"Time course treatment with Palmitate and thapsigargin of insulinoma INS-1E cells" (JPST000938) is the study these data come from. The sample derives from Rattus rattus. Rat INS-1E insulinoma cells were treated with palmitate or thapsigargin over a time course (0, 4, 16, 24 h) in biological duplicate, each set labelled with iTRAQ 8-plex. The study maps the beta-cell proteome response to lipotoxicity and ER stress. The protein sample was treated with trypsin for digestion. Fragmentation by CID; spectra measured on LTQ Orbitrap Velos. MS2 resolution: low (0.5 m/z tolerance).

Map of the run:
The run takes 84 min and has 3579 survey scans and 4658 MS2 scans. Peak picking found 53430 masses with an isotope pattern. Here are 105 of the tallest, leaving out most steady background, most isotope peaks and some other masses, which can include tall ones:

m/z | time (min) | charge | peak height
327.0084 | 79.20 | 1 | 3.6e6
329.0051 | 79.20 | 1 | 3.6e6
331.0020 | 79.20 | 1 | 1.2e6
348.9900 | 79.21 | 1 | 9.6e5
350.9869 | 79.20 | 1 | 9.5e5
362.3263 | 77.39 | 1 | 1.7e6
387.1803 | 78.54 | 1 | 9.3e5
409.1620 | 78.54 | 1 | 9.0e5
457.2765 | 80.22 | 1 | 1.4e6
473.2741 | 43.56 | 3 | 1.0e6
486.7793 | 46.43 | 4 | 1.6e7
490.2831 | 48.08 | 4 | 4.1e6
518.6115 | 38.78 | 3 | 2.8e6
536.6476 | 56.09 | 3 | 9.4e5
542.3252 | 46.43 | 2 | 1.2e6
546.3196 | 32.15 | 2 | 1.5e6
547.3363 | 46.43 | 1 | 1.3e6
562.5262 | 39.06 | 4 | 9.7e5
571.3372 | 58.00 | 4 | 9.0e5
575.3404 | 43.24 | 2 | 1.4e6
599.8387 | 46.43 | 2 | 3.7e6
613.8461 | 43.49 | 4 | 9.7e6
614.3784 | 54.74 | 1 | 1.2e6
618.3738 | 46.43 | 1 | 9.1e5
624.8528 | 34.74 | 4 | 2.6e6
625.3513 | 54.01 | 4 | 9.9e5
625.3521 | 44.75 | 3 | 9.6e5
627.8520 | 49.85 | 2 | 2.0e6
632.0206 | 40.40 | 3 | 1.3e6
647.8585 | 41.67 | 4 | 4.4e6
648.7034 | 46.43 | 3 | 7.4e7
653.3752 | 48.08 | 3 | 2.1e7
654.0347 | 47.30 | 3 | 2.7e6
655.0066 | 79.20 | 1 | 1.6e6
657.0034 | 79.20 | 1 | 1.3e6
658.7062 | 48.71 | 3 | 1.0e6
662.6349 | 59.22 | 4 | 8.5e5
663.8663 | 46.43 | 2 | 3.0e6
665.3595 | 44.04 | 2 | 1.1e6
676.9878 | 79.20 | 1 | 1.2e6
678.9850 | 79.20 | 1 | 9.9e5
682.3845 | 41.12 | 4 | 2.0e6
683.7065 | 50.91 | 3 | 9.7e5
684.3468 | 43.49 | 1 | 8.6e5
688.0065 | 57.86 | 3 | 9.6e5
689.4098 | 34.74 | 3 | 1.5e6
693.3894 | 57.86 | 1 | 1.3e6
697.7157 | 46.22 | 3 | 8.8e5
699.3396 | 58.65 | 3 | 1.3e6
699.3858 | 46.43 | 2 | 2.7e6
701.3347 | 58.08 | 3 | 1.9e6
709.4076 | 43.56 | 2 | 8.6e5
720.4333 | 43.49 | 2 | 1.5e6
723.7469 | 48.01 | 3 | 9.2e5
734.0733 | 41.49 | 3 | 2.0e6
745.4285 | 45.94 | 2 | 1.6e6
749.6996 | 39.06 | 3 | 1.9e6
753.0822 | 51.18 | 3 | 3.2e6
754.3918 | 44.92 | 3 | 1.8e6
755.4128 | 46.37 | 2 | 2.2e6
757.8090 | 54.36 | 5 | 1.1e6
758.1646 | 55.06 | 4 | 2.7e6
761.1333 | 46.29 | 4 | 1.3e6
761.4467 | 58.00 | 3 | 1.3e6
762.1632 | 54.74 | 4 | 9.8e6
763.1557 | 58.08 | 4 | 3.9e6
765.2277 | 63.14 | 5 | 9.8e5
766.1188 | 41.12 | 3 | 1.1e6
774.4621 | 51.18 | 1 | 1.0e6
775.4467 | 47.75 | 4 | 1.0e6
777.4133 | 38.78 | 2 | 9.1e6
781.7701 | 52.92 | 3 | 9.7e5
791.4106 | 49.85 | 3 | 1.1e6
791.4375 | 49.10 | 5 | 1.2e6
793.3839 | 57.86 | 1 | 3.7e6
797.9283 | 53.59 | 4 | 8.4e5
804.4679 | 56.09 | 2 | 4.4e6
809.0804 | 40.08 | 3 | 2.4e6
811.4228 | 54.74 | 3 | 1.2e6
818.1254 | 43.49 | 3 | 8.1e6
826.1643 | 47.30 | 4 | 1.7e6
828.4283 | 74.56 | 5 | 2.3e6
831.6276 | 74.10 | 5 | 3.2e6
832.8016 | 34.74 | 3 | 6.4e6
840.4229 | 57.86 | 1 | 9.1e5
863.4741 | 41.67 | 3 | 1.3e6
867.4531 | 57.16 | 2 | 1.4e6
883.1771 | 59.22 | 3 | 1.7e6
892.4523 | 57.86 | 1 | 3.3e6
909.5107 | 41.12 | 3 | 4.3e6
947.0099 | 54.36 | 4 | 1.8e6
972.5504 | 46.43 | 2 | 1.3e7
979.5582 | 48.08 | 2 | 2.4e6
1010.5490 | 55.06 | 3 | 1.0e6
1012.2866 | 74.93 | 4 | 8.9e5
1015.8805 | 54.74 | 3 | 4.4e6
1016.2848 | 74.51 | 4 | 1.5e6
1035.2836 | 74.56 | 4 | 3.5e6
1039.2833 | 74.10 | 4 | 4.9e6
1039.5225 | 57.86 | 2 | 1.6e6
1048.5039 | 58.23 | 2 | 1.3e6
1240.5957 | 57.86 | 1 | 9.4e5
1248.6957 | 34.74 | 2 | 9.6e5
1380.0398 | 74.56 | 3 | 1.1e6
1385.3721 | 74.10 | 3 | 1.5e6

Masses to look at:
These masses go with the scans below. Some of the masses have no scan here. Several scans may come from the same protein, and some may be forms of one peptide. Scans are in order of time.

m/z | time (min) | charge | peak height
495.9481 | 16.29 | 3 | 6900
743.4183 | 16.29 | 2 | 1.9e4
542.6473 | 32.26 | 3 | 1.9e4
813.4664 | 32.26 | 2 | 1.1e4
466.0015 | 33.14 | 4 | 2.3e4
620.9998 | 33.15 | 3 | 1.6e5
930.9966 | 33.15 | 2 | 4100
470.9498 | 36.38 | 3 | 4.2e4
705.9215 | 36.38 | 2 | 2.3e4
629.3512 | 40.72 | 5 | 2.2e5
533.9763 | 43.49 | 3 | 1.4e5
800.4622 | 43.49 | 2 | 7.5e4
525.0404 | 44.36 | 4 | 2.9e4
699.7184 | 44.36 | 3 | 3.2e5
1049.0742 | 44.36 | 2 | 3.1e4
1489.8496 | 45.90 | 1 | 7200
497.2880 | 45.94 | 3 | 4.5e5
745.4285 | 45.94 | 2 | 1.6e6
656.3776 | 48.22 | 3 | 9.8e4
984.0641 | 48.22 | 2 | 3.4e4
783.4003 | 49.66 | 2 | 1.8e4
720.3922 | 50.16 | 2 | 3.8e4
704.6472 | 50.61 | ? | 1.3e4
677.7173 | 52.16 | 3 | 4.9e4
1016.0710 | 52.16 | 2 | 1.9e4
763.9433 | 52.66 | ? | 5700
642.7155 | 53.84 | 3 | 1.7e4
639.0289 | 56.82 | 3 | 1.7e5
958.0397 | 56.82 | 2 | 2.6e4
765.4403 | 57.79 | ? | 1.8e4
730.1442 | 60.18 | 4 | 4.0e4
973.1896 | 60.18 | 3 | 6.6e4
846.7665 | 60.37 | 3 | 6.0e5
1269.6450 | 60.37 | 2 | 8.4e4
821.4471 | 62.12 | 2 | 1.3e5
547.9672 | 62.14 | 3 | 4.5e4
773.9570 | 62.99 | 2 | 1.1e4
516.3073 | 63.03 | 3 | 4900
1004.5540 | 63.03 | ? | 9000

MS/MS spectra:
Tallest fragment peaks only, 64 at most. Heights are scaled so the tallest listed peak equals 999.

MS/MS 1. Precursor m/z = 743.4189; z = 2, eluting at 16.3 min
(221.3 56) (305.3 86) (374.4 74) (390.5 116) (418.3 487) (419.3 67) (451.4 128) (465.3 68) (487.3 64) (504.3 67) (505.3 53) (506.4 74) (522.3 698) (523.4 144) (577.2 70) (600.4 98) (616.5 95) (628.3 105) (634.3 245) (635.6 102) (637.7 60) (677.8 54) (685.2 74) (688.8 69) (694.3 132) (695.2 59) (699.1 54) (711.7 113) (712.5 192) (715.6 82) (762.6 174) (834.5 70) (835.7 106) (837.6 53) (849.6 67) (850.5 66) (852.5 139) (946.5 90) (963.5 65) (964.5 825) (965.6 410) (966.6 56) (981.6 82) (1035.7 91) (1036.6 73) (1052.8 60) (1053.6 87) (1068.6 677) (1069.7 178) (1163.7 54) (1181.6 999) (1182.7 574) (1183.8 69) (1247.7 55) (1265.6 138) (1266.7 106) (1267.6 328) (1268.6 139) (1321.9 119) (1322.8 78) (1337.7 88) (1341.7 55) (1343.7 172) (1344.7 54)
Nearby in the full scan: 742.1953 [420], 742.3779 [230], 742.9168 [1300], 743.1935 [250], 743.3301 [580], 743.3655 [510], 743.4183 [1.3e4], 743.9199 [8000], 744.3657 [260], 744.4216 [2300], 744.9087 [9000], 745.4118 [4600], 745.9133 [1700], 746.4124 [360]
Explained peaks: 418.3 [b1], 419.3 [b1 iso1], 451.4 [y1], 487.3 [b2-H2O], 504.3 [y2-H2O], 522.3 [y2], 523.4 [y2 iso1], 616.5 [b3-H2O], 634.3 [b3], 762.6 [b4], 834.5 [y5-H2O], 849.6 [b5], 852.5 [y5], 946.5 [b6-H2O], 963.5 [y6-H2O], 964.5 [b6], 965.6 [b6 iso1], 981.6 [y6], 1035.7 [b7], 1036.6 [b7 iso1], 1068.6 [y7], 1069.7 [y7 iso1]
ID: (itraq8)-ISEQSDAK(itraq8)
Reliability: 99%

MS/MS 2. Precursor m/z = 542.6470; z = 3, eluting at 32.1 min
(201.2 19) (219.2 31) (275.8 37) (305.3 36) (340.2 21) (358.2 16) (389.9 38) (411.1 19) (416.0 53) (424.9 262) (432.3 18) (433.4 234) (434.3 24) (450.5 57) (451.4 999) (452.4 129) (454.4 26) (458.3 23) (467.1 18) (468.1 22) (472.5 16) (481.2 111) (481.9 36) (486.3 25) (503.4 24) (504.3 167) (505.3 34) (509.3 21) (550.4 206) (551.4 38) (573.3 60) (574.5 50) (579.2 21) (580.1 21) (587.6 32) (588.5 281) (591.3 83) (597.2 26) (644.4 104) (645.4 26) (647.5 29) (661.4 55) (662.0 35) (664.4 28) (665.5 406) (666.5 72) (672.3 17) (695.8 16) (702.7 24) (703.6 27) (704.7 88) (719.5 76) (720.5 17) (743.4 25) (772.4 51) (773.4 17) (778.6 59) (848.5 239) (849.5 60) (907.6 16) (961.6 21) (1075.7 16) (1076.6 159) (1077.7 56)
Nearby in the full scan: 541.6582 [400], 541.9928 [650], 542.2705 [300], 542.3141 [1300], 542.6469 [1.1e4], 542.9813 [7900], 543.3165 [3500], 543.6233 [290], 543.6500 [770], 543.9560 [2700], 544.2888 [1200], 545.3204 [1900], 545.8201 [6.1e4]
Explained peaks: 275.8 [y2++], 389.9 [y4++], 424.9 [b5++], 433.4 [b1], 451.4 [y1], 452.4 [y1 iso1], 454.4 [y5++], 481.2 [b6++], 486.3 [b2-H2O], 504.3 [b2], 505.3 [b2 iso1], 550.4 [y2], 551.4 [y2 iso1], 588.5 [b8++ or y8-H2O++], 591.3 [b3], 647.5 [y3-H2O], 665.5 [y3], 666.5 [y3 iso1], 719.5 [b4], 720.5 [b4 iso1], 778.6 [y4], 848.5 [b5], 849.5 [b5 iso1], 907.6 [y5], 961.6 [b6], 1076.6 [b7], 1077.7 [b7 iso1]
ID: (itraq8)-QASQELDVK(itraq8)
Reliability: 99%

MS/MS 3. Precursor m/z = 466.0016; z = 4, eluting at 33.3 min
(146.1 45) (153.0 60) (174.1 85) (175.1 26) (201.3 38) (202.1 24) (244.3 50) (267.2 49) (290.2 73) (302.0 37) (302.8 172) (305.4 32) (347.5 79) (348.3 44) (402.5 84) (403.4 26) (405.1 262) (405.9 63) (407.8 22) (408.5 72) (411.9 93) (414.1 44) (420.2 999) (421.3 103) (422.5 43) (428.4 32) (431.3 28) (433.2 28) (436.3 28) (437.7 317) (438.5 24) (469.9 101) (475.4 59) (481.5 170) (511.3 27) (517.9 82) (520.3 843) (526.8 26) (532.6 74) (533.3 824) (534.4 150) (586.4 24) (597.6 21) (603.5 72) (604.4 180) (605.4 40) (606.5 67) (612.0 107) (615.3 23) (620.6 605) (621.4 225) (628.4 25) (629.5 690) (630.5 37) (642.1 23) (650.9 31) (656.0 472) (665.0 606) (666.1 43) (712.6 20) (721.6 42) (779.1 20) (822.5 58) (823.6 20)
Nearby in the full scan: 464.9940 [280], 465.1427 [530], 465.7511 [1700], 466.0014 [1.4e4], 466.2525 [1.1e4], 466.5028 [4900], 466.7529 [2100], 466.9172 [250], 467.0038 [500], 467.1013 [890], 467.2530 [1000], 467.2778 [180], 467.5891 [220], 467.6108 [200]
Explained peaks: 302.8 [b3++], 405.1 [y4++], 411.9 [b4++], 420.2 [b1], 421.3 [b1 iso1], 469.9 [y5++], 481.5 [y9+++], 517.9 [b6-H2O++], 520.3 [y6++], 533.3 [b2], 534.4 [b2 iso1], 586.4 [b3-H2O], 604.4 [b3], 605.4 [b3 iso1], 629.5 [y7++], 656.0 [y8-H2O++], 665.0 [y8++], 721.6 [y9++], 822.5 [b4], 823.6 [b4 iso1]
ID: (itraq8)-DIAW(diox)TEDSK(itraq8)R
Reliability: 90%

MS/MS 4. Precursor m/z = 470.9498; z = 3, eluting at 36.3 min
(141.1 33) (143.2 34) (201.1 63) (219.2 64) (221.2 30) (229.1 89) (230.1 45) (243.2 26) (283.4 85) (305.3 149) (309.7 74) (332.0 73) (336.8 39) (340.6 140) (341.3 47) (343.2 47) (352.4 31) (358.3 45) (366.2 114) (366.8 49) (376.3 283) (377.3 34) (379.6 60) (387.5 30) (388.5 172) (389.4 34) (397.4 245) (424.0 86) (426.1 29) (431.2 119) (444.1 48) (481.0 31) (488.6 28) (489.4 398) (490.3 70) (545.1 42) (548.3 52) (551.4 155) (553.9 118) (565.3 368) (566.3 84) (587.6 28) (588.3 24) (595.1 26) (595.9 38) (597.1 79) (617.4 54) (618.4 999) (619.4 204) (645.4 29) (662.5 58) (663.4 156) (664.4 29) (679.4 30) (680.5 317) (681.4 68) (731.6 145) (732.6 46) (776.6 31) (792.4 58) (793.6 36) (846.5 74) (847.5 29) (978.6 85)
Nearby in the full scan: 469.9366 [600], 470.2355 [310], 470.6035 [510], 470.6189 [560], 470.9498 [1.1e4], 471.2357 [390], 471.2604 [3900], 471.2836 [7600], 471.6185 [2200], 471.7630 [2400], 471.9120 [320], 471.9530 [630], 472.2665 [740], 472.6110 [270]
Explained peaks: 283.4 [y2++], 366.2 [b4++], 376.3 [b1], 377.3 [b1 iso1], 388.5 [y4-H2O++], 397.4 [y4++], 424.0 [b5++], 481.0 [b6++], 489.4 [b2], 490.3 [b2 iso1], 565.3 [y2], 566.3 [y2 iso1], 618.4 [b3], 619.4 [b3 iso1], 662.5 [y3-H2O], 663.4 [y3-NH3], 664.4 [y3-NH3 iso1], 680.5 [y3], 681.4 [y3 iso1], 731.6 [b4], 732.6 [b4 iso1], 846.5 [b5], 847.5 [b5 iso1]
ID: (itraq8)-AIEIDNK(itraq8)
Reliability: 98%

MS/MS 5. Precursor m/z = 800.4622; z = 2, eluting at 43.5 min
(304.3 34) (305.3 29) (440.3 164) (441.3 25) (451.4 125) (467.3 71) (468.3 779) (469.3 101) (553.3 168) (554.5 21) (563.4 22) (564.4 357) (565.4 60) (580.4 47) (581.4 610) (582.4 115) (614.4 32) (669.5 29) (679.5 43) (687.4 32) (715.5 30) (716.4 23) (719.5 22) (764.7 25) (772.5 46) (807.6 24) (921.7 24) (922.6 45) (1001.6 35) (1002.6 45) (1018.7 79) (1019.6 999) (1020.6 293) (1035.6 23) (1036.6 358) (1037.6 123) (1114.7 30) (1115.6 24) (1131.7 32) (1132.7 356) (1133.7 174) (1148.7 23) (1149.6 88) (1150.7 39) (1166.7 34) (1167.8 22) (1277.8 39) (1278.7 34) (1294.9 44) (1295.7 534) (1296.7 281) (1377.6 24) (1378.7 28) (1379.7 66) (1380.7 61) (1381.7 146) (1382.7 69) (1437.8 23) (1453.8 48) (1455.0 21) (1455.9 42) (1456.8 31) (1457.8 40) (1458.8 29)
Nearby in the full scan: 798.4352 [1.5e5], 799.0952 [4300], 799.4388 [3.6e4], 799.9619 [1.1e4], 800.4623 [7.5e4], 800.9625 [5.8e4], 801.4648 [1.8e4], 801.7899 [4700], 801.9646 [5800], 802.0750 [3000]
Explained peaks: 440.3 [a1], 451.4 [y1], 468.3 [b1], 469.3 [b1 iso1], 553.3 [a2], 563.4 [b2-H2O], 564.4 [y2], 565.4 [y2 iso1], 581.4 [b2], 582.4 [b2 iso1], 679.5 [y3], 807.6 [b4], 922.6 [y5], 1001.6 [y6-H2O], 1002.6 [y6-NH3], 1018.7 [b6-H2O], 1019.6 [y6], 1020.6 [y6 iso1], 1036.6 [b6], 1037.6 [b6 iso1], 1114.7 [y7-H2O], 1131.7 [b7-H2O], 1132.7 [y7], 1133.7 [y7 iso1], 1149.6 [b7], 1150.7 [b7 iso1]
ID: (itraq8)-YLPENDLK(itraq8)
Reliability: 99%

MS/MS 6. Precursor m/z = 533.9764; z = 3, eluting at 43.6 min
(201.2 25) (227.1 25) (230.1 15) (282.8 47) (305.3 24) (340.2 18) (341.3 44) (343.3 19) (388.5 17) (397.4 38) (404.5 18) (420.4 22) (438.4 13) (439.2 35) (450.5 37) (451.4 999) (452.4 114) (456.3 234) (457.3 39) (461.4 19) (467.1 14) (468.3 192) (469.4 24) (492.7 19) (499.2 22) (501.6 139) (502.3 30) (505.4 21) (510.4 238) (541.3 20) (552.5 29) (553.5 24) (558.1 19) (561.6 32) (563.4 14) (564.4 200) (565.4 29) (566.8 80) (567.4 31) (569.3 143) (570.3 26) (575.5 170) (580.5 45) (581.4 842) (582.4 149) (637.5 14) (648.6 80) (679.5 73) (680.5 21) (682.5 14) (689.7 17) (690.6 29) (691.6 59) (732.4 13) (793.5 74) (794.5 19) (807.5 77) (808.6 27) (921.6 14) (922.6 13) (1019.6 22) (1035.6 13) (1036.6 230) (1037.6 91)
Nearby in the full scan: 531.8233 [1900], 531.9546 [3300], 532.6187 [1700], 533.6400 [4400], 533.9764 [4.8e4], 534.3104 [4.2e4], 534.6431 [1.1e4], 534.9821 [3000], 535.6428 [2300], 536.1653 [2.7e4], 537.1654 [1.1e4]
The same neutral mass as scan 5, at another charge and at about the same time. The peaks in common include scan 5's b1, b2, b4, b6, y1, y2 and y3.
Explained peaks: 282.8 [y2++], 397.4 [y4++], 451.4 [y1], 452.4 [y1 iso1], 468.3 [b1], 469.4 [b1 iso1], 501.6 [y6-H2O++], 510.4 [y6++], 564.4 [y2], 565.4 [y2 iso1], 575.5 [b7++], 581.4 [b2], 582.4 [b2 iso1], 679.5 [y3], 680.5 [y3 iso1], 793.5 [y4], 794.5 [y4 iso1], 807.5 [b4], 808.6 [b4 iso1], 921.6 [b5], 1036.6 [b6], 1037.6 [b6 iso1]
ID: (itraq8)-YLPENDLK(itraq8)
Reliability: 99%

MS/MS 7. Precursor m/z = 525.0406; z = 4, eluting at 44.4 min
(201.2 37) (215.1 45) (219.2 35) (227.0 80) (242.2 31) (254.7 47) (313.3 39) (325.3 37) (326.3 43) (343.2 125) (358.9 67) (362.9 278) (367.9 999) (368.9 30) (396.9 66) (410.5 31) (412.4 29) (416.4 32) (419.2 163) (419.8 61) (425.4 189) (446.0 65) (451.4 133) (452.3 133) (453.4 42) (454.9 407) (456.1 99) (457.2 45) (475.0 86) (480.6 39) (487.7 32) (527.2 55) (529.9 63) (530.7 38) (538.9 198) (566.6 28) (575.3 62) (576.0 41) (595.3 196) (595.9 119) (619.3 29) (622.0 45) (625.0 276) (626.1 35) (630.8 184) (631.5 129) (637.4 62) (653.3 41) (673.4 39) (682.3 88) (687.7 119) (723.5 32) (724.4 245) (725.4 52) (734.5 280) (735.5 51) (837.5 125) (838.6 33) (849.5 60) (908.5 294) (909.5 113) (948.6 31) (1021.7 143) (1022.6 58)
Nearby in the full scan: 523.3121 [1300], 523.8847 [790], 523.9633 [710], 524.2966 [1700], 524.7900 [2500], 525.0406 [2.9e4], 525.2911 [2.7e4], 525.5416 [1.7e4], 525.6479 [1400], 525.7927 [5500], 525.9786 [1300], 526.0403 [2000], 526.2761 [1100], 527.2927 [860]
Explained peaks: 254.7 [y2++], 362.9 [b4++], 367.9 [y4++], 425.4 [y5++], 451.4 [y1], 452.3 [b1], 453.4 [b1 iso1], 454.9 [b6++], 475.0 [y6++], 538.9 [y7++], 595.3 [y8++], 625.0 [b9++], 630.8 [y9++], 637.4 [y3], 653.3 [b3], 682.3 [b10++], 687.7 [y10++], 724.4 [b4], 725.4 [b4 iso1], 734.5 [y4], 735.5 [y4 iso1], 837.5 [b5], 838.6 [b5 iso1], 849.5 [y5], 908.5 [b6], 909.5 [b6 iso1], 948.6 [y6], 1021.7 [b7], 1022.6 [b7 iso1]
ID: (itraq8)-M(ox)SNALAIQVDPEGK(itraq8)
Reliability: 99%

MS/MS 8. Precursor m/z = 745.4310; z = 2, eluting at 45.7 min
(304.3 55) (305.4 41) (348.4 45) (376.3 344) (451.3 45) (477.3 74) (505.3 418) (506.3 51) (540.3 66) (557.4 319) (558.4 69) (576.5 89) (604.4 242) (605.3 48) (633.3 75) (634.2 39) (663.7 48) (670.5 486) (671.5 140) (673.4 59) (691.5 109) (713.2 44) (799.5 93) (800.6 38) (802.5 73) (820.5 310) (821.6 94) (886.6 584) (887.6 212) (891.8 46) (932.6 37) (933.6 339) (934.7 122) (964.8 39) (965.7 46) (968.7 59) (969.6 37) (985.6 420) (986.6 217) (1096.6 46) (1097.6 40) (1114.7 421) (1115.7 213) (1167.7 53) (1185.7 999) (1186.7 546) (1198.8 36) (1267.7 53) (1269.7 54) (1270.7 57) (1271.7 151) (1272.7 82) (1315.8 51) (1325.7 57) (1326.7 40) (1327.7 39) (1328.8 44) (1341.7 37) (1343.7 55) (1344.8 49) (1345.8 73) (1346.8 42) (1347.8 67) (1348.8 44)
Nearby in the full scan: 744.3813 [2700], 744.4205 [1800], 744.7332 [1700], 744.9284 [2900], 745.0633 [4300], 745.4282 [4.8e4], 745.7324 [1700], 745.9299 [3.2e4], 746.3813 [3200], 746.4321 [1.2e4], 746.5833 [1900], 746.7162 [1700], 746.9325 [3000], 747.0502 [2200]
Explained peaks: 348.4 [a1], 376.3 [b1], 477.3 [a2], 505.3 [b2], 506.3 [b2 iso1], 540.3 [y5-NH3], 557.4 [y5], 558.4 [y5 iso1], 576.5 [a3], 604.4 [b3], 605.3 [b3 iso1], 670.5 [y6], 671.5 [y6 iso1], 673.4 [b4-H2O], 691.5 [b4], 799.5 [y7], 800.6 [y7 iso1], 802.5 [b5-H2O], 820.5 [b5], 821.6 [b5 iso1], 886.6 [y8], 887.6 [y8 iso1], 933.6 [b6], 934.7 [b6 iso1], 968.7 [y9-NH3], 969.6 [y9-NH3 iso1], 985.6 [y9], 986.6 [y9 iso1], 1096.6 [y10-H2O], 1114.7 [y10], 1115.7 [y10 iso1], 1198.8 [b9-H2O], 1315.8 [b10]
ID: (itraq8)-AEVSELPSVVR
Reliability: 99%

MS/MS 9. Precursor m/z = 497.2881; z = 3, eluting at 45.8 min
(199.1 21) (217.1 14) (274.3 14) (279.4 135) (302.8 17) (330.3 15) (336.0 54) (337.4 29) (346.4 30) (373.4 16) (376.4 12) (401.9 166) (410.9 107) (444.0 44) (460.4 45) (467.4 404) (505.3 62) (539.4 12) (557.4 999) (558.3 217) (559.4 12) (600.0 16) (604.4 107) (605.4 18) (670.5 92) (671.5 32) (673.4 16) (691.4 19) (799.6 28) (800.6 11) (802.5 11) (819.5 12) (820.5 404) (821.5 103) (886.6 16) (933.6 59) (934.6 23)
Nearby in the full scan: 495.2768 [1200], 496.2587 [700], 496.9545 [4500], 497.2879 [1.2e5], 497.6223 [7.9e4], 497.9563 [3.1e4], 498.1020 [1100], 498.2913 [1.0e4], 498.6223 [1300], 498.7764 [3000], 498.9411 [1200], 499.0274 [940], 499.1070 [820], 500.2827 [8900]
The same neutral mass as scan 8, in a different charge state and at about the same time. The peaks in common include that scan's b3, b4, b5, b6, y5, y6, y7 and y8.
Explained peaks: 279.4 [y5++], 336.0 [y6++], 346.4 [b4++], 401.9 [b5-H2O++], 410.9 [b5++], 444.0 [y8++], 460.4 [y4], 467.4 [b6++], 505.3 [b2], 557.4 [y5], 558.3 [y5 iso1], 604.4 [b3], 605.4 [b3 iso1], 670.5 [y6], 671.5 [y6 iso1], 691.4 [b4], 799.6 [y7], 800.6 [y7 iso1], 820.5 [b5], 821.5 [b5 iso1], 886.6 [y8], 933.6 [b6], 934.6 [b6 iso1]
ID: (itraq8)-AEVSELPSVVR
Reliability: 99%

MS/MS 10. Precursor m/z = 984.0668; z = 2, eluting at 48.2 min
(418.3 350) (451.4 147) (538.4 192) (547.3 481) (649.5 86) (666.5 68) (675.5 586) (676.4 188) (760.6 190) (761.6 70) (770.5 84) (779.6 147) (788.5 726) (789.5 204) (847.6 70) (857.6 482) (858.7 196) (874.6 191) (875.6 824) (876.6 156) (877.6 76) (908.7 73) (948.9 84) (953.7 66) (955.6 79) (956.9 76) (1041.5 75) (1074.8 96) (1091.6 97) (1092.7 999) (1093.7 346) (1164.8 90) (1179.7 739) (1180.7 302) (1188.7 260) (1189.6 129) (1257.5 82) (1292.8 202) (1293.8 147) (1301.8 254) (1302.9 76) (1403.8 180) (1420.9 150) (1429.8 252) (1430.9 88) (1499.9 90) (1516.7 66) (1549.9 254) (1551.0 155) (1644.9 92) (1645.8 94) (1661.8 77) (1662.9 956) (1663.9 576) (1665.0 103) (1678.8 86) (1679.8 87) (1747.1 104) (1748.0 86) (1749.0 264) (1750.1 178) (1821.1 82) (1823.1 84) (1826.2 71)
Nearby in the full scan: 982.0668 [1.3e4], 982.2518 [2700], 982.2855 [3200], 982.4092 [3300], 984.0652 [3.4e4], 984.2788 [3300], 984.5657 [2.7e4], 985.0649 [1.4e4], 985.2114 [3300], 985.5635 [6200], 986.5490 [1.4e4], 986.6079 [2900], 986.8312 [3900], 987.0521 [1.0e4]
Explained peaks: 418.3 [b1], 451.4 [y1], 538.4 [y2], 547.3 [b2], 666.5 [y3], 675.5 [b3], 676.4 [b3 iso1], 760.6 [a4], 770.5 [b4-H2O], 779.6 [y4], 788.5 [b4], 789.5 [b4 iso1], 847.6 [a5], 857.6 [b5-H2O], 858.7 [b5-H2O iso1], 875.6 [b5], 876.6 [b5 iso1], 908.7 [y5], 955.6 [b6-NH3], 1041.5 [b7-H2O], 1092.7 [y7], 1093.7 [y7 iso1], 1179.7 [y8], 1180.7 [y8 iso1], 1188.7 [b8], 1189.6 [b8 iso1], 1292.8 [y9], 1293.8 [y9 iso1], 1301.8 [b9], 1302.9 [b9 iso1], 1403.8 [y10-NH3], 1420.9 [y10], 1429.8 [b10], 1430.9 [b10 iso1], 1499.9 [b11-NH3], 1516.7 [b11], 1549.9 [y11], 1551.0 [y11 iso1]
ID: (itraq8)-LEQLSPSELQSK(itraq8)
Reliability: 99%

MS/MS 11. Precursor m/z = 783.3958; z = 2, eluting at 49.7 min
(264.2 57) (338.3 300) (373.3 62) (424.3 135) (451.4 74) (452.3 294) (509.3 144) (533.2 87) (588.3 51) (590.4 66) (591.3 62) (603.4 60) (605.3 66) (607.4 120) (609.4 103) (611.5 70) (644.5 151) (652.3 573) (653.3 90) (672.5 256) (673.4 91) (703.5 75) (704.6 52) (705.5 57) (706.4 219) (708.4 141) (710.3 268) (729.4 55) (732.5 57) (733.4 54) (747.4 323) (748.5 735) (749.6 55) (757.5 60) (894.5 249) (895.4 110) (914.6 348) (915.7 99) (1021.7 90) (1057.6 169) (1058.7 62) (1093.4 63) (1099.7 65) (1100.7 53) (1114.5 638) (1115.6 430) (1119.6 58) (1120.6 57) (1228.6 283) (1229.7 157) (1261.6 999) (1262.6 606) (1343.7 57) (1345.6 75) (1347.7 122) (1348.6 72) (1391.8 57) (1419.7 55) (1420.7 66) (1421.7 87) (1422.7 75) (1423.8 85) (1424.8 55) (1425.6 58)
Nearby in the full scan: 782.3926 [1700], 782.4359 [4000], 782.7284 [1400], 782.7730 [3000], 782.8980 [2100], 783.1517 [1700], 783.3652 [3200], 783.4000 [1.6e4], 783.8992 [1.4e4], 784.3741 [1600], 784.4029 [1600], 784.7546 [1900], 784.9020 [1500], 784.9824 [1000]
Explained peaks: 338.3 [y2], 424.3 [a1], 452.3 [b1], 509.3 [b2], 644.5 [a3], 652.3 [y5], 653.3 [y5 iso1], 672.5 [b3], 673.4 [b3 iso1], 757.5 [a4], 894.5 [y7], 895.4 [y7 iso1], 914.6 [b5], 915.7 [b5 iso1], 1057.6 [y8], 1058.7 [y8 iso1], 1099.7 [b7], 1100.7 [b7 iso1], 1114.5 [y9], 1115.6 [y9 iso1], 1228.6 [b8], 1229.7 [b8 iso1], 1391.8 [b9]
ID: (itraq8)-FGYLEGQEYR
Reliability: 99%

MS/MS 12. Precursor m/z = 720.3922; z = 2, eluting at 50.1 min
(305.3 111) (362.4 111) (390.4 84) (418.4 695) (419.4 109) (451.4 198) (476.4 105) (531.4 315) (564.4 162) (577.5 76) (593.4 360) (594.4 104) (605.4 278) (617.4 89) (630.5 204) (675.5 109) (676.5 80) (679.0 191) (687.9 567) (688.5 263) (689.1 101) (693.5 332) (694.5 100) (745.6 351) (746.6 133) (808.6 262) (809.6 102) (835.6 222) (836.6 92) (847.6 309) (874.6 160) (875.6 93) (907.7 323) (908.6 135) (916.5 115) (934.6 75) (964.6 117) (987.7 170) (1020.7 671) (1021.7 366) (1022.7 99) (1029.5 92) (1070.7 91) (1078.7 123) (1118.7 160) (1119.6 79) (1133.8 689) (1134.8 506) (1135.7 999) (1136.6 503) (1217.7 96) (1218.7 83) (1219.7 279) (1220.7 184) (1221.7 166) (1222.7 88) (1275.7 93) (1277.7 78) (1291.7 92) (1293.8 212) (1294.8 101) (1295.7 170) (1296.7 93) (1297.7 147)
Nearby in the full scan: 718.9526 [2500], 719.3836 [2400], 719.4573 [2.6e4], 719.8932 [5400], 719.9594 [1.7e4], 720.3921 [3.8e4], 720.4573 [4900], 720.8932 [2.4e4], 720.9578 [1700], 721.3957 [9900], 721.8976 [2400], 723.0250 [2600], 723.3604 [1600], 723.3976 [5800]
Explained peaks: 305.3 [y2-NH3], 362.4 [b1], 418.4 [y7++], 476.4 [b2], 577.5 [a3], 593.4 [y5], 594.4 [y5 iso1], 605.4 [b3], 835.6 [y7], 836.6 [y7 iso1], 847.6 [b5], 916.5 [b6-H2O], 934.6 [b6], 964.6 [y8], 1029.5 [b7-H2O], 1078.7 [y9], 1118.7 [b8], 1119.6 [b8 iso1]
ID: (itraq8)-GNELESIAFR
Reliability: 99%

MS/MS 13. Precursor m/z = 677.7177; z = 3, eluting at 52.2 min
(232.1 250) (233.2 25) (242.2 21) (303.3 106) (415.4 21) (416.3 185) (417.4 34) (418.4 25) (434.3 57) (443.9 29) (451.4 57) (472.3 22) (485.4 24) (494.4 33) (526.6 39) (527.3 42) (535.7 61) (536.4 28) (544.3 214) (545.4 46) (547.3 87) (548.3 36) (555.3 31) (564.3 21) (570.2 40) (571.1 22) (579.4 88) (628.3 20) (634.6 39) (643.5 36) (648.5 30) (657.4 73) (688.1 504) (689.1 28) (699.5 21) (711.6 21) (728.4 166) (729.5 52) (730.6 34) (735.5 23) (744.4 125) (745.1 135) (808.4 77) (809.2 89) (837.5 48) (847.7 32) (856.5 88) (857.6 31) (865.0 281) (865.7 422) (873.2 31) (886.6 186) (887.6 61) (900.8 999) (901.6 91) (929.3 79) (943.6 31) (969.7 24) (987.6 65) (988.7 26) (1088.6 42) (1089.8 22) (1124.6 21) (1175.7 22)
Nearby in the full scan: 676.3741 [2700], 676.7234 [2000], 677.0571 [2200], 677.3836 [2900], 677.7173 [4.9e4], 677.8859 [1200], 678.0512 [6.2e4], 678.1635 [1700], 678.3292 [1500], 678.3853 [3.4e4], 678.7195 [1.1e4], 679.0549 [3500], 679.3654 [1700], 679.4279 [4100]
Explained peaks: 232.1 [y2], 303.3 [y3], 416.3 [y4], 417.4 [y4 iso1], 434.3 [b1], 472.3 [y9++], 527.3 [y5-NH3], 544.3 [y5], 545.4 [y5 iso1], 547.3 [b2], 548.3 [b2 iso1], 579.4 [b8-H2O++], 648.5 [a3], 657.4 [y6], 688.1 [b10++], 728.4 [y7], 729.5 [y7 iso1], 744.4 [b11++], 856.5 [y8], 857.6 [y8 iso1], 865.0 [b13++], 886.6 [b5], 887.6 [b5 iso1], 900.8 [b14++], 943.6 [y9], 987.6 [b6], 988.7 [b6 iso1], 1088.6 [b7], 1089.8 [b7 iso1], 1175.7 [b8]
ID: (itraq8)-ELEPITTSQALQIAGR
Reliability: 99%

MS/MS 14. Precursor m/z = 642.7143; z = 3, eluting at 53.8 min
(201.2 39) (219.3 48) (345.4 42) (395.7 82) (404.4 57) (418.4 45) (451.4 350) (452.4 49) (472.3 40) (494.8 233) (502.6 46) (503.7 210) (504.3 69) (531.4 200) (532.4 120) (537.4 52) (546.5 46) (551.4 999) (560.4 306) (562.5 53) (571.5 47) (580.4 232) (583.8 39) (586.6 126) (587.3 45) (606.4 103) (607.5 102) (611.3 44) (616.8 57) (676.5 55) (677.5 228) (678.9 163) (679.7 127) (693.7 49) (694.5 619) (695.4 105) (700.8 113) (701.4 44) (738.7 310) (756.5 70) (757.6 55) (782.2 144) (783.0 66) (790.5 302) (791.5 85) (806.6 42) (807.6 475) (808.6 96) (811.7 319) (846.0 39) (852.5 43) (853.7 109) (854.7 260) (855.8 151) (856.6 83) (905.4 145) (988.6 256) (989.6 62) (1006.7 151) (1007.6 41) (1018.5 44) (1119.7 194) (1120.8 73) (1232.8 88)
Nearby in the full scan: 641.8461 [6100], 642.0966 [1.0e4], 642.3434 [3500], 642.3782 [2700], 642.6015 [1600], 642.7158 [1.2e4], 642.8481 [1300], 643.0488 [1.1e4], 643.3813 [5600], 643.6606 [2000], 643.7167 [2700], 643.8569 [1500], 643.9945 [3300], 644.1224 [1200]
Explained peaks: 404.4 [y4++], 451.4 [y1], 452.4 [y1 iso1], 494.8 [b7-H2O++], 503.7 [b7++], 551.4 [b8-H2O++], 560.4 [b8++], 562.5 [y2-H2O], 580.4 [y2], 606.4 [b3], 676.5 [y3-H2O], 677.5 [b4], 694.5 [y3], 695.4 [y3 iso1], 738.7 [b11++], 790.5 [b5], 791.5 [b5 iso1], 807.6 [y4], 808.6 [y4 iso1], 905.4 [b6], 988.6 [b7-H2O], 989.6 [b7-H2O iso1], 1006.7 [b7], 1007.6 [b7 iso1], 1119.7 [b8], 1120.8 [b8 iso1], 1232.8 [b9]
ID: (itraq8)-TSIAIDTIINQ(deam)K(itraq8)
Reliability: 85%
Lower-ranked matches: (itraq8)-TSIAIDTIIN(deam)QK(itraq8), 10%
Same sequence; the site is what is uncertain.

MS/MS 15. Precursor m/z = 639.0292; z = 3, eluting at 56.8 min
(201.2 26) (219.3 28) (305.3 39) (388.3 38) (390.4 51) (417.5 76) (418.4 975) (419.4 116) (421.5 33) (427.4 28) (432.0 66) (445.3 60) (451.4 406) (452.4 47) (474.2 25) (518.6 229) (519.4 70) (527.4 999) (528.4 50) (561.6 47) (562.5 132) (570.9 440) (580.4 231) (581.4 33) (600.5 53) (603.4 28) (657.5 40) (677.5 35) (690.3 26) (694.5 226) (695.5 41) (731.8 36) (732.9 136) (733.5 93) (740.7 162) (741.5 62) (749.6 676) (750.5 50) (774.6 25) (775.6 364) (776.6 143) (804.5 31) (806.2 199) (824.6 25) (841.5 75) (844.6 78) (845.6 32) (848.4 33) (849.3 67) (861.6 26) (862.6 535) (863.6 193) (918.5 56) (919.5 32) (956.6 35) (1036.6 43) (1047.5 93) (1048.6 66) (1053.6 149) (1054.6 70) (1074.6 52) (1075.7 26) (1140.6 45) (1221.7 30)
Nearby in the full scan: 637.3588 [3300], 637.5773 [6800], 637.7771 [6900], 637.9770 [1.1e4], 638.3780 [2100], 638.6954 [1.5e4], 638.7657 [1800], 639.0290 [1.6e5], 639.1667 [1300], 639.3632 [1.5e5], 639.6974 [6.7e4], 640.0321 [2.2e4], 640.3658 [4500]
Explained peaks: 390.4 [a1], 418.4 [b1], 419.4 [b1 iso1], 432.0 [b5++], 451.4 [y1], 452.4 [y1 iso1], 527.4 [y6++], 562.5 [y2-H2O or y7-NH3++], 570.9 [y7++], 580.4 [y2], 581.4 [y2 iso1], 600.5 [a3], 677.5 [y3-NH3], 694.5 [y3], 695.5 [y3 iso1], 732.9 [b10++], 740.7 [y10-H2O++], 749.6 [y10++], 775.6 [b4], 776.6 [b4 iso1], 824.6 [y4-NH3], 841.5 [y4], 844.6 [b5-H2O], 845.6 [b5-H2O iso1], 862.6 [b5], 863.6 [b5 iso1], 956.6 [y5], 1036.6 [y6-NH3], 1053.6 [y6], 1054.6 [y6 iso1], 1074.6 [b7], 1075.7 [b7 iso1], 1140.6 [y7], 1221.7 [b8]
ID: (itraq8)-IPLFSPDFNEK(itraq8)
Reliability: 99%

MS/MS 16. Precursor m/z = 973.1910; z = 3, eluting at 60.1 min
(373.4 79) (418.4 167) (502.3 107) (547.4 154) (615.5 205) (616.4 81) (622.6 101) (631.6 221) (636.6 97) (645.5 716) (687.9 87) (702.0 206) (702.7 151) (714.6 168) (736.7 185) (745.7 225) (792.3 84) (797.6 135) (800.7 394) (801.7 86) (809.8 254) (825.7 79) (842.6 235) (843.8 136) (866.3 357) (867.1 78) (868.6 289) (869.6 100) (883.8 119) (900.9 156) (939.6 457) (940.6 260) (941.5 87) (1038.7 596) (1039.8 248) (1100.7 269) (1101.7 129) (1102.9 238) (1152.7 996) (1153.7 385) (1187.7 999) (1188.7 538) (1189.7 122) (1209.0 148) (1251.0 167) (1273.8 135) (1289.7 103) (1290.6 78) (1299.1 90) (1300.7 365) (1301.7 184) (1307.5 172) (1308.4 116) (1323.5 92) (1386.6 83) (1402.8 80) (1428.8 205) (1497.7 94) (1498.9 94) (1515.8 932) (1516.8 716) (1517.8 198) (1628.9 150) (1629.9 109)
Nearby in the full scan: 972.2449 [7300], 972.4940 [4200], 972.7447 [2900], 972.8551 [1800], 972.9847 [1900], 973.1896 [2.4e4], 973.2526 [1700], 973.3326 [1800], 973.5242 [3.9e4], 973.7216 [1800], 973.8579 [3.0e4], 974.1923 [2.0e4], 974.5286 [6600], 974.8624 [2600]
Explained peaks: 373.4 [y3], 418.4 [b1], 502.3 [y4], 547.4 [b2], 615.5 [y5], 645.5 [b9++], 714.6 [y6], 745.7 [b11++], 797.6 [b4], 800.7 [b12-H2O++], 809.8 [b12++], 842.6 [y7], 843.8 [y7 iso1], 866.3 [b13++], 868.6 [b5], 869.6 [b5 iso1], 883.8 [y15++], 939.6 [b6], 1038.7 [b16++ or b7], 1100.7 [y9], 1101.7 [y9 iso1], 1102.9 [b17++], 1152.7 [b8], 1153.7 [b8 iso1], 1187.7 [y10], 1188.7 [y10 iso1], 1209.0 [b19++], 1251.0 [y22++], 1289.7 [b9], 1290.6 [b9 iso1], 1300.7 [y11], 1301.7 [y11 iso1], 1402.8 [b10], 1428.8 [y12], 1515.8 [y13], 1516.8 [y13 iso1], 1628.9 [y14], 1629.9 [y14 iso1]
ID: (itraq8)-IESYAAVNHISQLSEEQVLEVVR
Reliability: 99%

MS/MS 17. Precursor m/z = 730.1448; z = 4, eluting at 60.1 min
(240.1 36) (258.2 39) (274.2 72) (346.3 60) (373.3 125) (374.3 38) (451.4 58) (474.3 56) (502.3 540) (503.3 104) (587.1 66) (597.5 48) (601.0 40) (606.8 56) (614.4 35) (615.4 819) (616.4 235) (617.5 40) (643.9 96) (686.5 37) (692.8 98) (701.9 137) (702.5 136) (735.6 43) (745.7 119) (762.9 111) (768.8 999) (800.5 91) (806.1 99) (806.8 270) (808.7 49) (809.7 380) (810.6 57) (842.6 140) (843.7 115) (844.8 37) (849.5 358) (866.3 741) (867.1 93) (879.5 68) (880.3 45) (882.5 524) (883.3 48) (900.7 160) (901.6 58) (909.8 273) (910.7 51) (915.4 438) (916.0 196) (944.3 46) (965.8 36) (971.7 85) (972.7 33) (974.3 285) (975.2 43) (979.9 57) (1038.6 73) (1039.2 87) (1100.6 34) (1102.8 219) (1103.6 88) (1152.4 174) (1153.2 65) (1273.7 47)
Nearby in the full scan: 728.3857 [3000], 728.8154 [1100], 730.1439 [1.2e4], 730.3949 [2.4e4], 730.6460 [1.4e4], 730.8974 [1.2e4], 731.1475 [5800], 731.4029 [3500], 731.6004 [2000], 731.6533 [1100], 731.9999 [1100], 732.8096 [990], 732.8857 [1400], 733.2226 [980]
The same neutral mass as scan 16, in a different charge state and at about the same time. Shared peaks include scan 16's b12++, b13++, b17++, y3, y4, y5, y7 and y9.
Explained peaks: 274.2 [y2], 373.3 [y3], 374.3 [y3 iso1], 502.3 [y4], 503.3 [y4 iso1], 615.4 [y5], 701.9 [b10++ or y19-H2O+++], 745.7 [b11++], 800.5 [b12-H2O++], 806.1 [y14-H2O++], 809.7 [b12++], 842.6 [y7], 866.3 [b13++], 900.7 [b14-H2O++], 909.8 [b14++], 971.7 [y8], 972.7 [y8 iso1], 974.3 [b15++], 1100.6 [y9], 1102.8 [b17++], 1152.4 [b18++]
ID: (itraq8)-IESYAAVNHISQLSEEQVLEVVR
Reliability: 99%

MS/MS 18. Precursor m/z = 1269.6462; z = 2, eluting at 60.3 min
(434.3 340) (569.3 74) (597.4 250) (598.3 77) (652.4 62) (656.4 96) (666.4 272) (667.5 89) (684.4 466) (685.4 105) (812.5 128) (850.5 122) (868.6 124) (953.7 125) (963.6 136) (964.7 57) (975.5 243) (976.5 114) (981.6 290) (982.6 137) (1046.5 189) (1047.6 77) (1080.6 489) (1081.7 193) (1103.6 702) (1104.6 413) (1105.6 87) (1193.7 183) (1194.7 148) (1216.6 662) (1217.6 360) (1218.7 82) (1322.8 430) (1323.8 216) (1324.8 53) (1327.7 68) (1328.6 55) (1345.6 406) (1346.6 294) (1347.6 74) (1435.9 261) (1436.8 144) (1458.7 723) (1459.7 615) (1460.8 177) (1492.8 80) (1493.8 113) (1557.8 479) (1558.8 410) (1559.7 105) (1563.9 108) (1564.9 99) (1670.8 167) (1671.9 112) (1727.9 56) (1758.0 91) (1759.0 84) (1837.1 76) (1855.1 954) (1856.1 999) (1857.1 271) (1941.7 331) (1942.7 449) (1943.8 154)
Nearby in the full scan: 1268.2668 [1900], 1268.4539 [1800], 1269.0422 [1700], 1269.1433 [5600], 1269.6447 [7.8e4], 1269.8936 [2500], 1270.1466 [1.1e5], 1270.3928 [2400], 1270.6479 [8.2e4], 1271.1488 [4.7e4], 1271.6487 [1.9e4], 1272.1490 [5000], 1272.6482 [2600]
Explained peaks: 434.3 [b1], 569.3 [a2], 597.4 [b2], 598.3 [b2 iso1], 652.4 [y6], 656.4 [a3], 666.4 [b3-H2O], 667.5 [b3-H2O iso1], 684.4 [b3], 685.4 [b3 iso1], 812.5 [y7], 850.5 [b5-H2O], 868.6 [b5], 953.7 [a6], 963.6 [b6-H2O], 964.7 [b6-H2O iso1], 975.5 [y8], 976.5 [y8 iso1], 981.6 [b6], 982.6 [b6 iso1], 1046.5 [y9], 1047.6 [y9 iso1], 1080.6 [b7], 1081.7 [b7 iso1], 1103.6 [y10], 1104.6 [y10 iso1], 1193.7 [b8], 1194.7 [b8 iso1], 1216.6 [y11], 1217.6 [y11 iso1], 1322.8 [b9], 1323.8 [b9 iso1], 1327.7 [y12-H2O], 1345.6 [y12], 1346.6 [y12 iso1], 1435.9 [b10], 1436.8 [b10 iso1], 1458.7 [y13], 1459.7 [y13 iso1], 1492.8 [b11], 1557.8 [y14], 1558.8 [y14 iso1], 1563.9 [b12], 1564.9 [b12 iso1], 1670.8 [y15], 1671.9 [y15 iso1], 1758.0 [y16], 1759.0 [y16 iso1], 1837.1 [y17-H2O], 1855.1 [y17], 1856.1 [y17 iso1]
ID: (itraq8)-EYSPSLVLELGAYC(cam)GYSAVR
Reliability: 99%

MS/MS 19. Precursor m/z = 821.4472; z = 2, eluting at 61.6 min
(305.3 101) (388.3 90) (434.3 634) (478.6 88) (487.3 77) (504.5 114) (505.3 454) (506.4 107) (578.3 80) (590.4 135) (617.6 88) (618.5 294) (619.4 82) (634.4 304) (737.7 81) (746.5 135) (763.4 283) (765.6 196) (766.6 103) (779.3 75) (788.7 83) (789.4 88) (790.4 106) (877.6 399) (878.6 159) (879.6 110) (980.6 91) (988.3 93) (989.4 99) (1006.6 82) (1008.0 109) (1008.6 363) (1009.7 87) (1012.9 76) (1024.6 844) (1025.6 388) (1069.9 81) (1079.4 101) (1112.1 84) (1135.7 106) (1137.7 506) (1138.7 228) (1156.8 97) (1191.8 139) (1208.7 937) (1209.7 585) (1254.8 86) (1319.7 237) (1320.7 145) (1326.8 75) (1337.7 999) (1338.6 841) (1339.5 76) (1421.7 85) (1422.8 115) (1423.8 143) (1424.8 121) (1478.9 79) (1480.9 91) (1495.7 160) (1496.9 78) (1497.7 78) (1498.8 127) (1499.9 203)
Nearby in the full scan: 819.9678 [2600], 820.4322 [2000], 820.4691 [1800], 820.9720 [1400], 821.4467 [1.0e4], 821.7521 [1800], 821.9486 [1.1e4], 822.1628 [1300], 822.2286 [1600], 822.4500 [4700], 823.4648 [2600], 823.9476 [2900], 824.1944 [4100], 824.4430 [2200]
Explained peaks: 388.3 [y4], 434.3 [b1], 505.3 [b2], 506.4 [b2 iso1], 590.4 [a3], 618.5 [b3], 619.4 [b3 iso1], 634.4 [y6], 763.4 [y7], 765.6 [b4], 766.6 [b4 iso1], 877.6 [y8], 878.6 [y8 iso1], 980.6 [a6], 1008.6 [b6], 1009.7 [b6 iso1], 1024.6 [y9], 1025.6 [y9 iso1], 1137.7 [y10], 1138.7 [y10 iso1], 1208.7 [y11], 1209.7 [y11 iso1], 1254.8 [b8]
ID: (itraq8)-EALFNEFVAAAR
Reliability: 99%

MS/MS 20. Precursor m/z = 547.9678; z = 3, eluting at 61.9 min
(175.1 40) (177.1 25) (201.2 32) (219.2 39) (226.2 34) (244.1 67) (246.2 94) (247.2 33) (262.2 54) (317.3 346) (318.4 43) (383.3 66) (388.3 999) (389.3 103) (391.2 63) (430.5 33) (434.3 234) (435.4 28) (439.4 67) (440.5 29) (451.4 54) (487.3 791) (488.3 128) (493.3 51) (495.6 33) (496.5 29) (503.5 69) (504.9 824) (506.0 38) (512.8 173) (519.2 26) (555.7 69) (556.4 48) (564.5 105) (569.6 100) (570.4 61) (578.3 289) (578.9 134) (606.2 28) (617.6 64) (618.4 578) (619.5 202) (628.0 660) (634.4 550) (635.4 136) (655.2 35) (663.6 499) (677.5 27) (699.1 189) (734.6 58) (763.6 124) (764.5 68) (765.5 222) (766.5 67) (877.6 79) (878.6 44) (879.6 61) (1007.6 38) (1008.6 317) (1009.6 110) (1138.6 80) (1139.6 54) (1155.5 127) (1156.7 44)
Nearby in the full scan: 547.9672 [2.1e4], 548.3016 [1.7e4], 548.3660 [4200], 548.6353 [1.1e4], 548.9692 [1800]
Same neutral mass as scan 19, in a different charge state and at about the same time. Recurring here: that scan's b1, b3, b4, b6, y4, y6, y7 and y8.
Explained peaks: 175.1 [y1], 246.2 [y2], 317.3 [y3], 388.3 [y4], 389.3 [y4 iso1], 434.3 [b1], 435.4 [b1 iso1], 439.4 [y8++], 487.3 [y5], 488.3 [y5 iso1], 504.9 [b6++], 512.8 [y9++], 569.6 [y10++ or b7-H2O++], 578.3 [b7++], 618.4 [b3], 619.5 [b3 iso1], 628.0 [b8++], 634.4 [y6], 635.4 [y6 iso1], 663.6 [b9++], 699.1 [b10++], 734.6 [b11++], 763.6 [y7], 764.5 [y7 iso1], 765.5 [b4], 766.5 [b4 iso1], 877.6 [y8], 878.6 [y8 iso1], 879.6 [b5], 1007.6 [y9-NH3], 1008.6 [b6], 1009.6 [b6 iso1], 1155.5 [b7], 1156.7 [b7 iso1]
ID: (itraq8)-EALFNEFVAAAR
Reliability: 99%

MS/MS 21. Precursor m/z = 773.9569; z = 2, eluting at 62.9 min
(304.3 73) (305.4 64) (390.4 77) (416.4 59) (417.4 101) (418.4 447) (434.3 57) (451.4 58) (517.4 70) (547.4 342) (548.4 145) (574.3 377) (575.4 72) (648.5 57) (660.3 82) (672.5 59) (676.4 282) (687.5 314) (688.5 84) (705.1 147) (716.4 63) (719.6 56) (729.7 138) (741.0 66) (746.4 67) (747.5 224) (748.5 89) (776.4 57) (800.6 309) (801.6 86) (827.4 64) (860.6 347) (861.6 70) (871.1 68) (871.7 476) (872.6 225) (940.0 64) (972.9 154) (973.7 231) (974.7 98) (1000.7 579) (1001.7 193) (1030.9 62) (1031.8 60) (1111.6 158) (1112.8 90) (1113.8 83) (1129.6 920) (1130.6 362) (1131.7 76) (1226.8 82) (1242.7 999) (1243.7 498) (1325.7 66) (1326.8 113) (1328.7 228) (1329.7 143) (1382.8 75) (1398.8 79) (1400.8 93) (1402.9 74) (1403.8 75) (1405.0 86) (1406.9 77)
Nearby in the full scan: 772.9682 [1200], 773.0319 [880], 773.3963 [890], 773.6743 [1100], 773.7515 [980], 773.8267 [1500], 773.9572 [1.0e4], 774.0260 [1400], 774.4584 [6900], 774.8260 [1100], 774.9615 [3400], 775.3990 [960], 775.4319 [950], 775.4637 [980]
Explained peaks: 390.4 [a1], 416.4 [y4], 418.4 [b1], 517.4 [y5], 547.4 [b2], 548.4 [b2 iso1], 574.3 [y6], 575.4 [y6 iso1], 648.5 [a3], 676.4 [b3], 687.5 [y7], 688.5 [y7 iso1], 719.6 [a4], 747.5 [b4], 748.5 [b4 iso1], 800.6 [y8], 801.6 [y8 iso1], 860.6 [b5], 861.6 [b5 iso1], 871.7 [y9], 872.6 [y9 iso1], 973.7 [b6], 974.7 [b6 iso1], 1000.7 [y10], 1001.7 [y10 iso1], 1111.6 [y11-H2O], 1112.8 [y11-H2O iso1], 1129.6 [y11], 1130.6 [y11 iso1], 1131.7 [b8], 1226.8 [b9-H2O]
ID: (itraq8)-LEEAILGTIGAR
Reliability: 99%

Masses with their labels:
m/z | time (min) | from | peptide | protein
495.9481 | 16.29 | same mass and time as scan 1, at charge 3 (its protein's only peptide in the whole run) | (itraq8)-ISEQSDAK(itraq8) | Atp5f1a (rests on one peptide)
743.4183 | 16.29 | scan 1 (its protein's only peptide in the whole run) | (itraq8)-ISEQSDAK(itraq8) | Atp5f1a (rests on one peptide)
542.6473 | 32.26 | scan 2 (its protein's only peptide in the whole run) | (itraq8)-QASQELDVK(itraq8) | Atrx (rests on one peptide)
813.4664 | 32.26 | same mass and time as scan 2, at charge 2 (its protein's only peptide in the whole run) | (itraq8)-QASQELDVK(itraq8) | Atrx (rests on one peptide)
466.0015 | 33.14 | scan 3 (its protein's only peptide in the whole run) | (itraq8)-DIAW(diox)TEDSK(itraq8)R | Wdr1 (rests on one peptide)
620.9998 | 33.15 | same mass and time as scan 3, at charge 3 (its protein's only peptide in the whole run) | (itraq8)-DIAW(diox)TEDSK(itraq8)R | Wdr1 (rests on one peptide)
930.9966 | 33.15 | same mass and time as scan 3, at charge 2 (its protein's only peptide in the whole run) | (itraq8)-DIAW(diox)TEDSK(itraq8)R | Wdr1 (rests on one peptide)
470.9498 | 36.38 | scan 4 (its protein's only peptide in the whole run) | (itraq8)-AIEIDNK(itraq8) | Tomm70 (rests on one peptide)
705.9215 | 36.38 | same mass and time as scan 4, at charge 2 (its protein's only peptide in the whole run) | (itraq8)-AIEIDNK(itraq8) | Tomm70 (rests on one peptide)
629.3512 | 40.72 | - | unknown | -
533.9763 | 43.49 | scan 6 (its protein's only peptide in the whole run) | (itraq8)-YLPENDLK(itraq8) | Ppp6c (rests on one peptide)
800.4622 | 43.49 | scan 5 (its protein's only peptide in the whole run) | (itraq8)-YLPENDLK(itraq8) | Ppp6c (rests on one peptide)
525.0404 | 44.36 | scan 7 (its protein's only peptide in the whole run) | (itraq8)-M(ox)SNALAIQVDPEGK(itraq8) | Snw1 (rests on one peptide)
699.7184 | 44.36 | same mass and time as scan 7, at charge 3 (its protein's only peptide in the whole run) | (itraq8)-M(ox)SNALAIQVDPEGK(itraq8) | Snw1 (rests on one peptide)
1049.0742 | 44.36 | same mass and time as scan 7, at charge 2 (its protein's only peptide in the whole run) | (itraq8)-M(ox)SNALAIQVDPEGK(itraq8) | Snw1 (rests on one peptide)
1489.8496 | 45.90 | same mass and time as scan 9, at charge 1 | (itraq8)-AEVSELPSVVR | Gars1
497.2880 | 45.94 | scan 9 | (itraq8)-AEVSELPSVVR | Gars1
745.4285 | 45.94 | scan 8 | (itraq8)-AEVSELPSVVR | Gars1
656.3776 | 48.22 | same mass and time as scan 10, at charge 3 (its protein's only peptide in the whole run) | (itraq8)-LEQLSPSELQSK(itraq8) | Selenoo (rests on one peptide)
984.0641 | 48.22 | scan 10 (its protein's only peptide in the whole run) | (itraq8)-LEQLSPSELQSK(itraq8) | Selenoo (rests on one peptide)
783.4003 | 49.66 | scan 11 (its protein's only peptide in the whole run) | (itraq8)-FGYLEGQEYR | Gba2 (rests on one peptide)
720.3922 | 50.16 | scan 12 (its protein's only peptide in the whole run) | (itraq8)-GNELESIAFR | Smg6 (rests on one peptide)
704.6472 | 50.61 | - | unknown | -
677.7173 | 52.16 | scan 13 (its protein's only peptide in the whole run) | (itraq8)-ELEPITTSQALQIAGR | Supv3l1 (rests on one peptide)
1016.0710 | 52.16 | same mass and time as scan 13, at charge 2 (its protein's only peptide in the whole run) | (itraq8)-ELEPITTSQALQIAGR | Supv3l1 (rests on one peptide)
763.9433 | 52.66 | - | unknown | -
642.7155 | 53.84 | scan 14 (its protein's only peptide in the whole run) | (itraq8)-TSIAIDTIINQ(deam)K(itraq8) (site uncertain) | Atp5f1a (rests on one peptide)
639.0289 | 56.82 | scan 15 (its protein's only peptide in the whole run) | (itraq8)-IPLFSPDFNEK(itraq8) | Elac2 (rests on one peptide)
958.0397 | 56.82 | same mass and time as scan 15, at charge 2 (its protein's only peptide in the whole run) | (itraq8)-IPLFSPDFNEK(itraq8) | Elac2 (rests on one peptide)
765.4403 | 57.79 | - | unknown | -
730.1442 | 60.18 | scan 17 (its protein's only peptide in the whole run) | (itraq8)-IESYAAVNHISQLSEEQVLEVVR | Armh3 (rests on one peptide)
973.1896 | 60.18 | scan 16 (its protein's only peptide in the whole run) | (itraq8)-IESYAAVNHISQLSEEQVLEVVR | Armh3 (rests on one peptide)
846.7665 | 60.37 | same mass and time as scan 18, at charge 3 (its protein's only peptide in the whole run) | (itraq8)-EYSPSLVLELGAYC(cam)GYSAVR | Comt (rests on one peptide)
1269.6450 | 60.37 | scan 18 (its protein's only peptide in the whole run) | (itraq8)-EYSPSLVLELGAYC(cam)GYSAVR | Comt (rests on one peptide)
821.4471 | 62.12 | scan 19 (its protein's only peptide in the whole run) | (itraq8)-EALFNEFVAAAR | Tcerg1 (rests on one peptide)
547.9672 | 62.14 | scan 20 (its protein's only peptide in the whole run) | (itraq8)-EALFNEFVAAAR | Tcerg1 (rests on one peptide)
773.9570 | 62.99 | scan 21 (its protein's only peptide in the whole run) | (itraq8)-LEEAILGTIGAR | a variant or close relative of Dock7 (rests on one peptide)
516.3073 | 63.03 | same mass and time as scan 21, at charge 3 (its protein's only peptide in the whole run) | (itraq8)-LEEAILGTIGAR | a variant or close relative of Dock7 (rests on one peptide)
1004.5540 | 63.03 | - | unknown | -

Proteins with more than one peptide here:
- Scans 1 and 14: 2 peptides of ATP synthase F(1) complex subunit alpha, mitochondrial (Atp5f1a, P15999, Rattus norvegicus). These scans cover residues 219-230 and 532-539 of its 553 residues.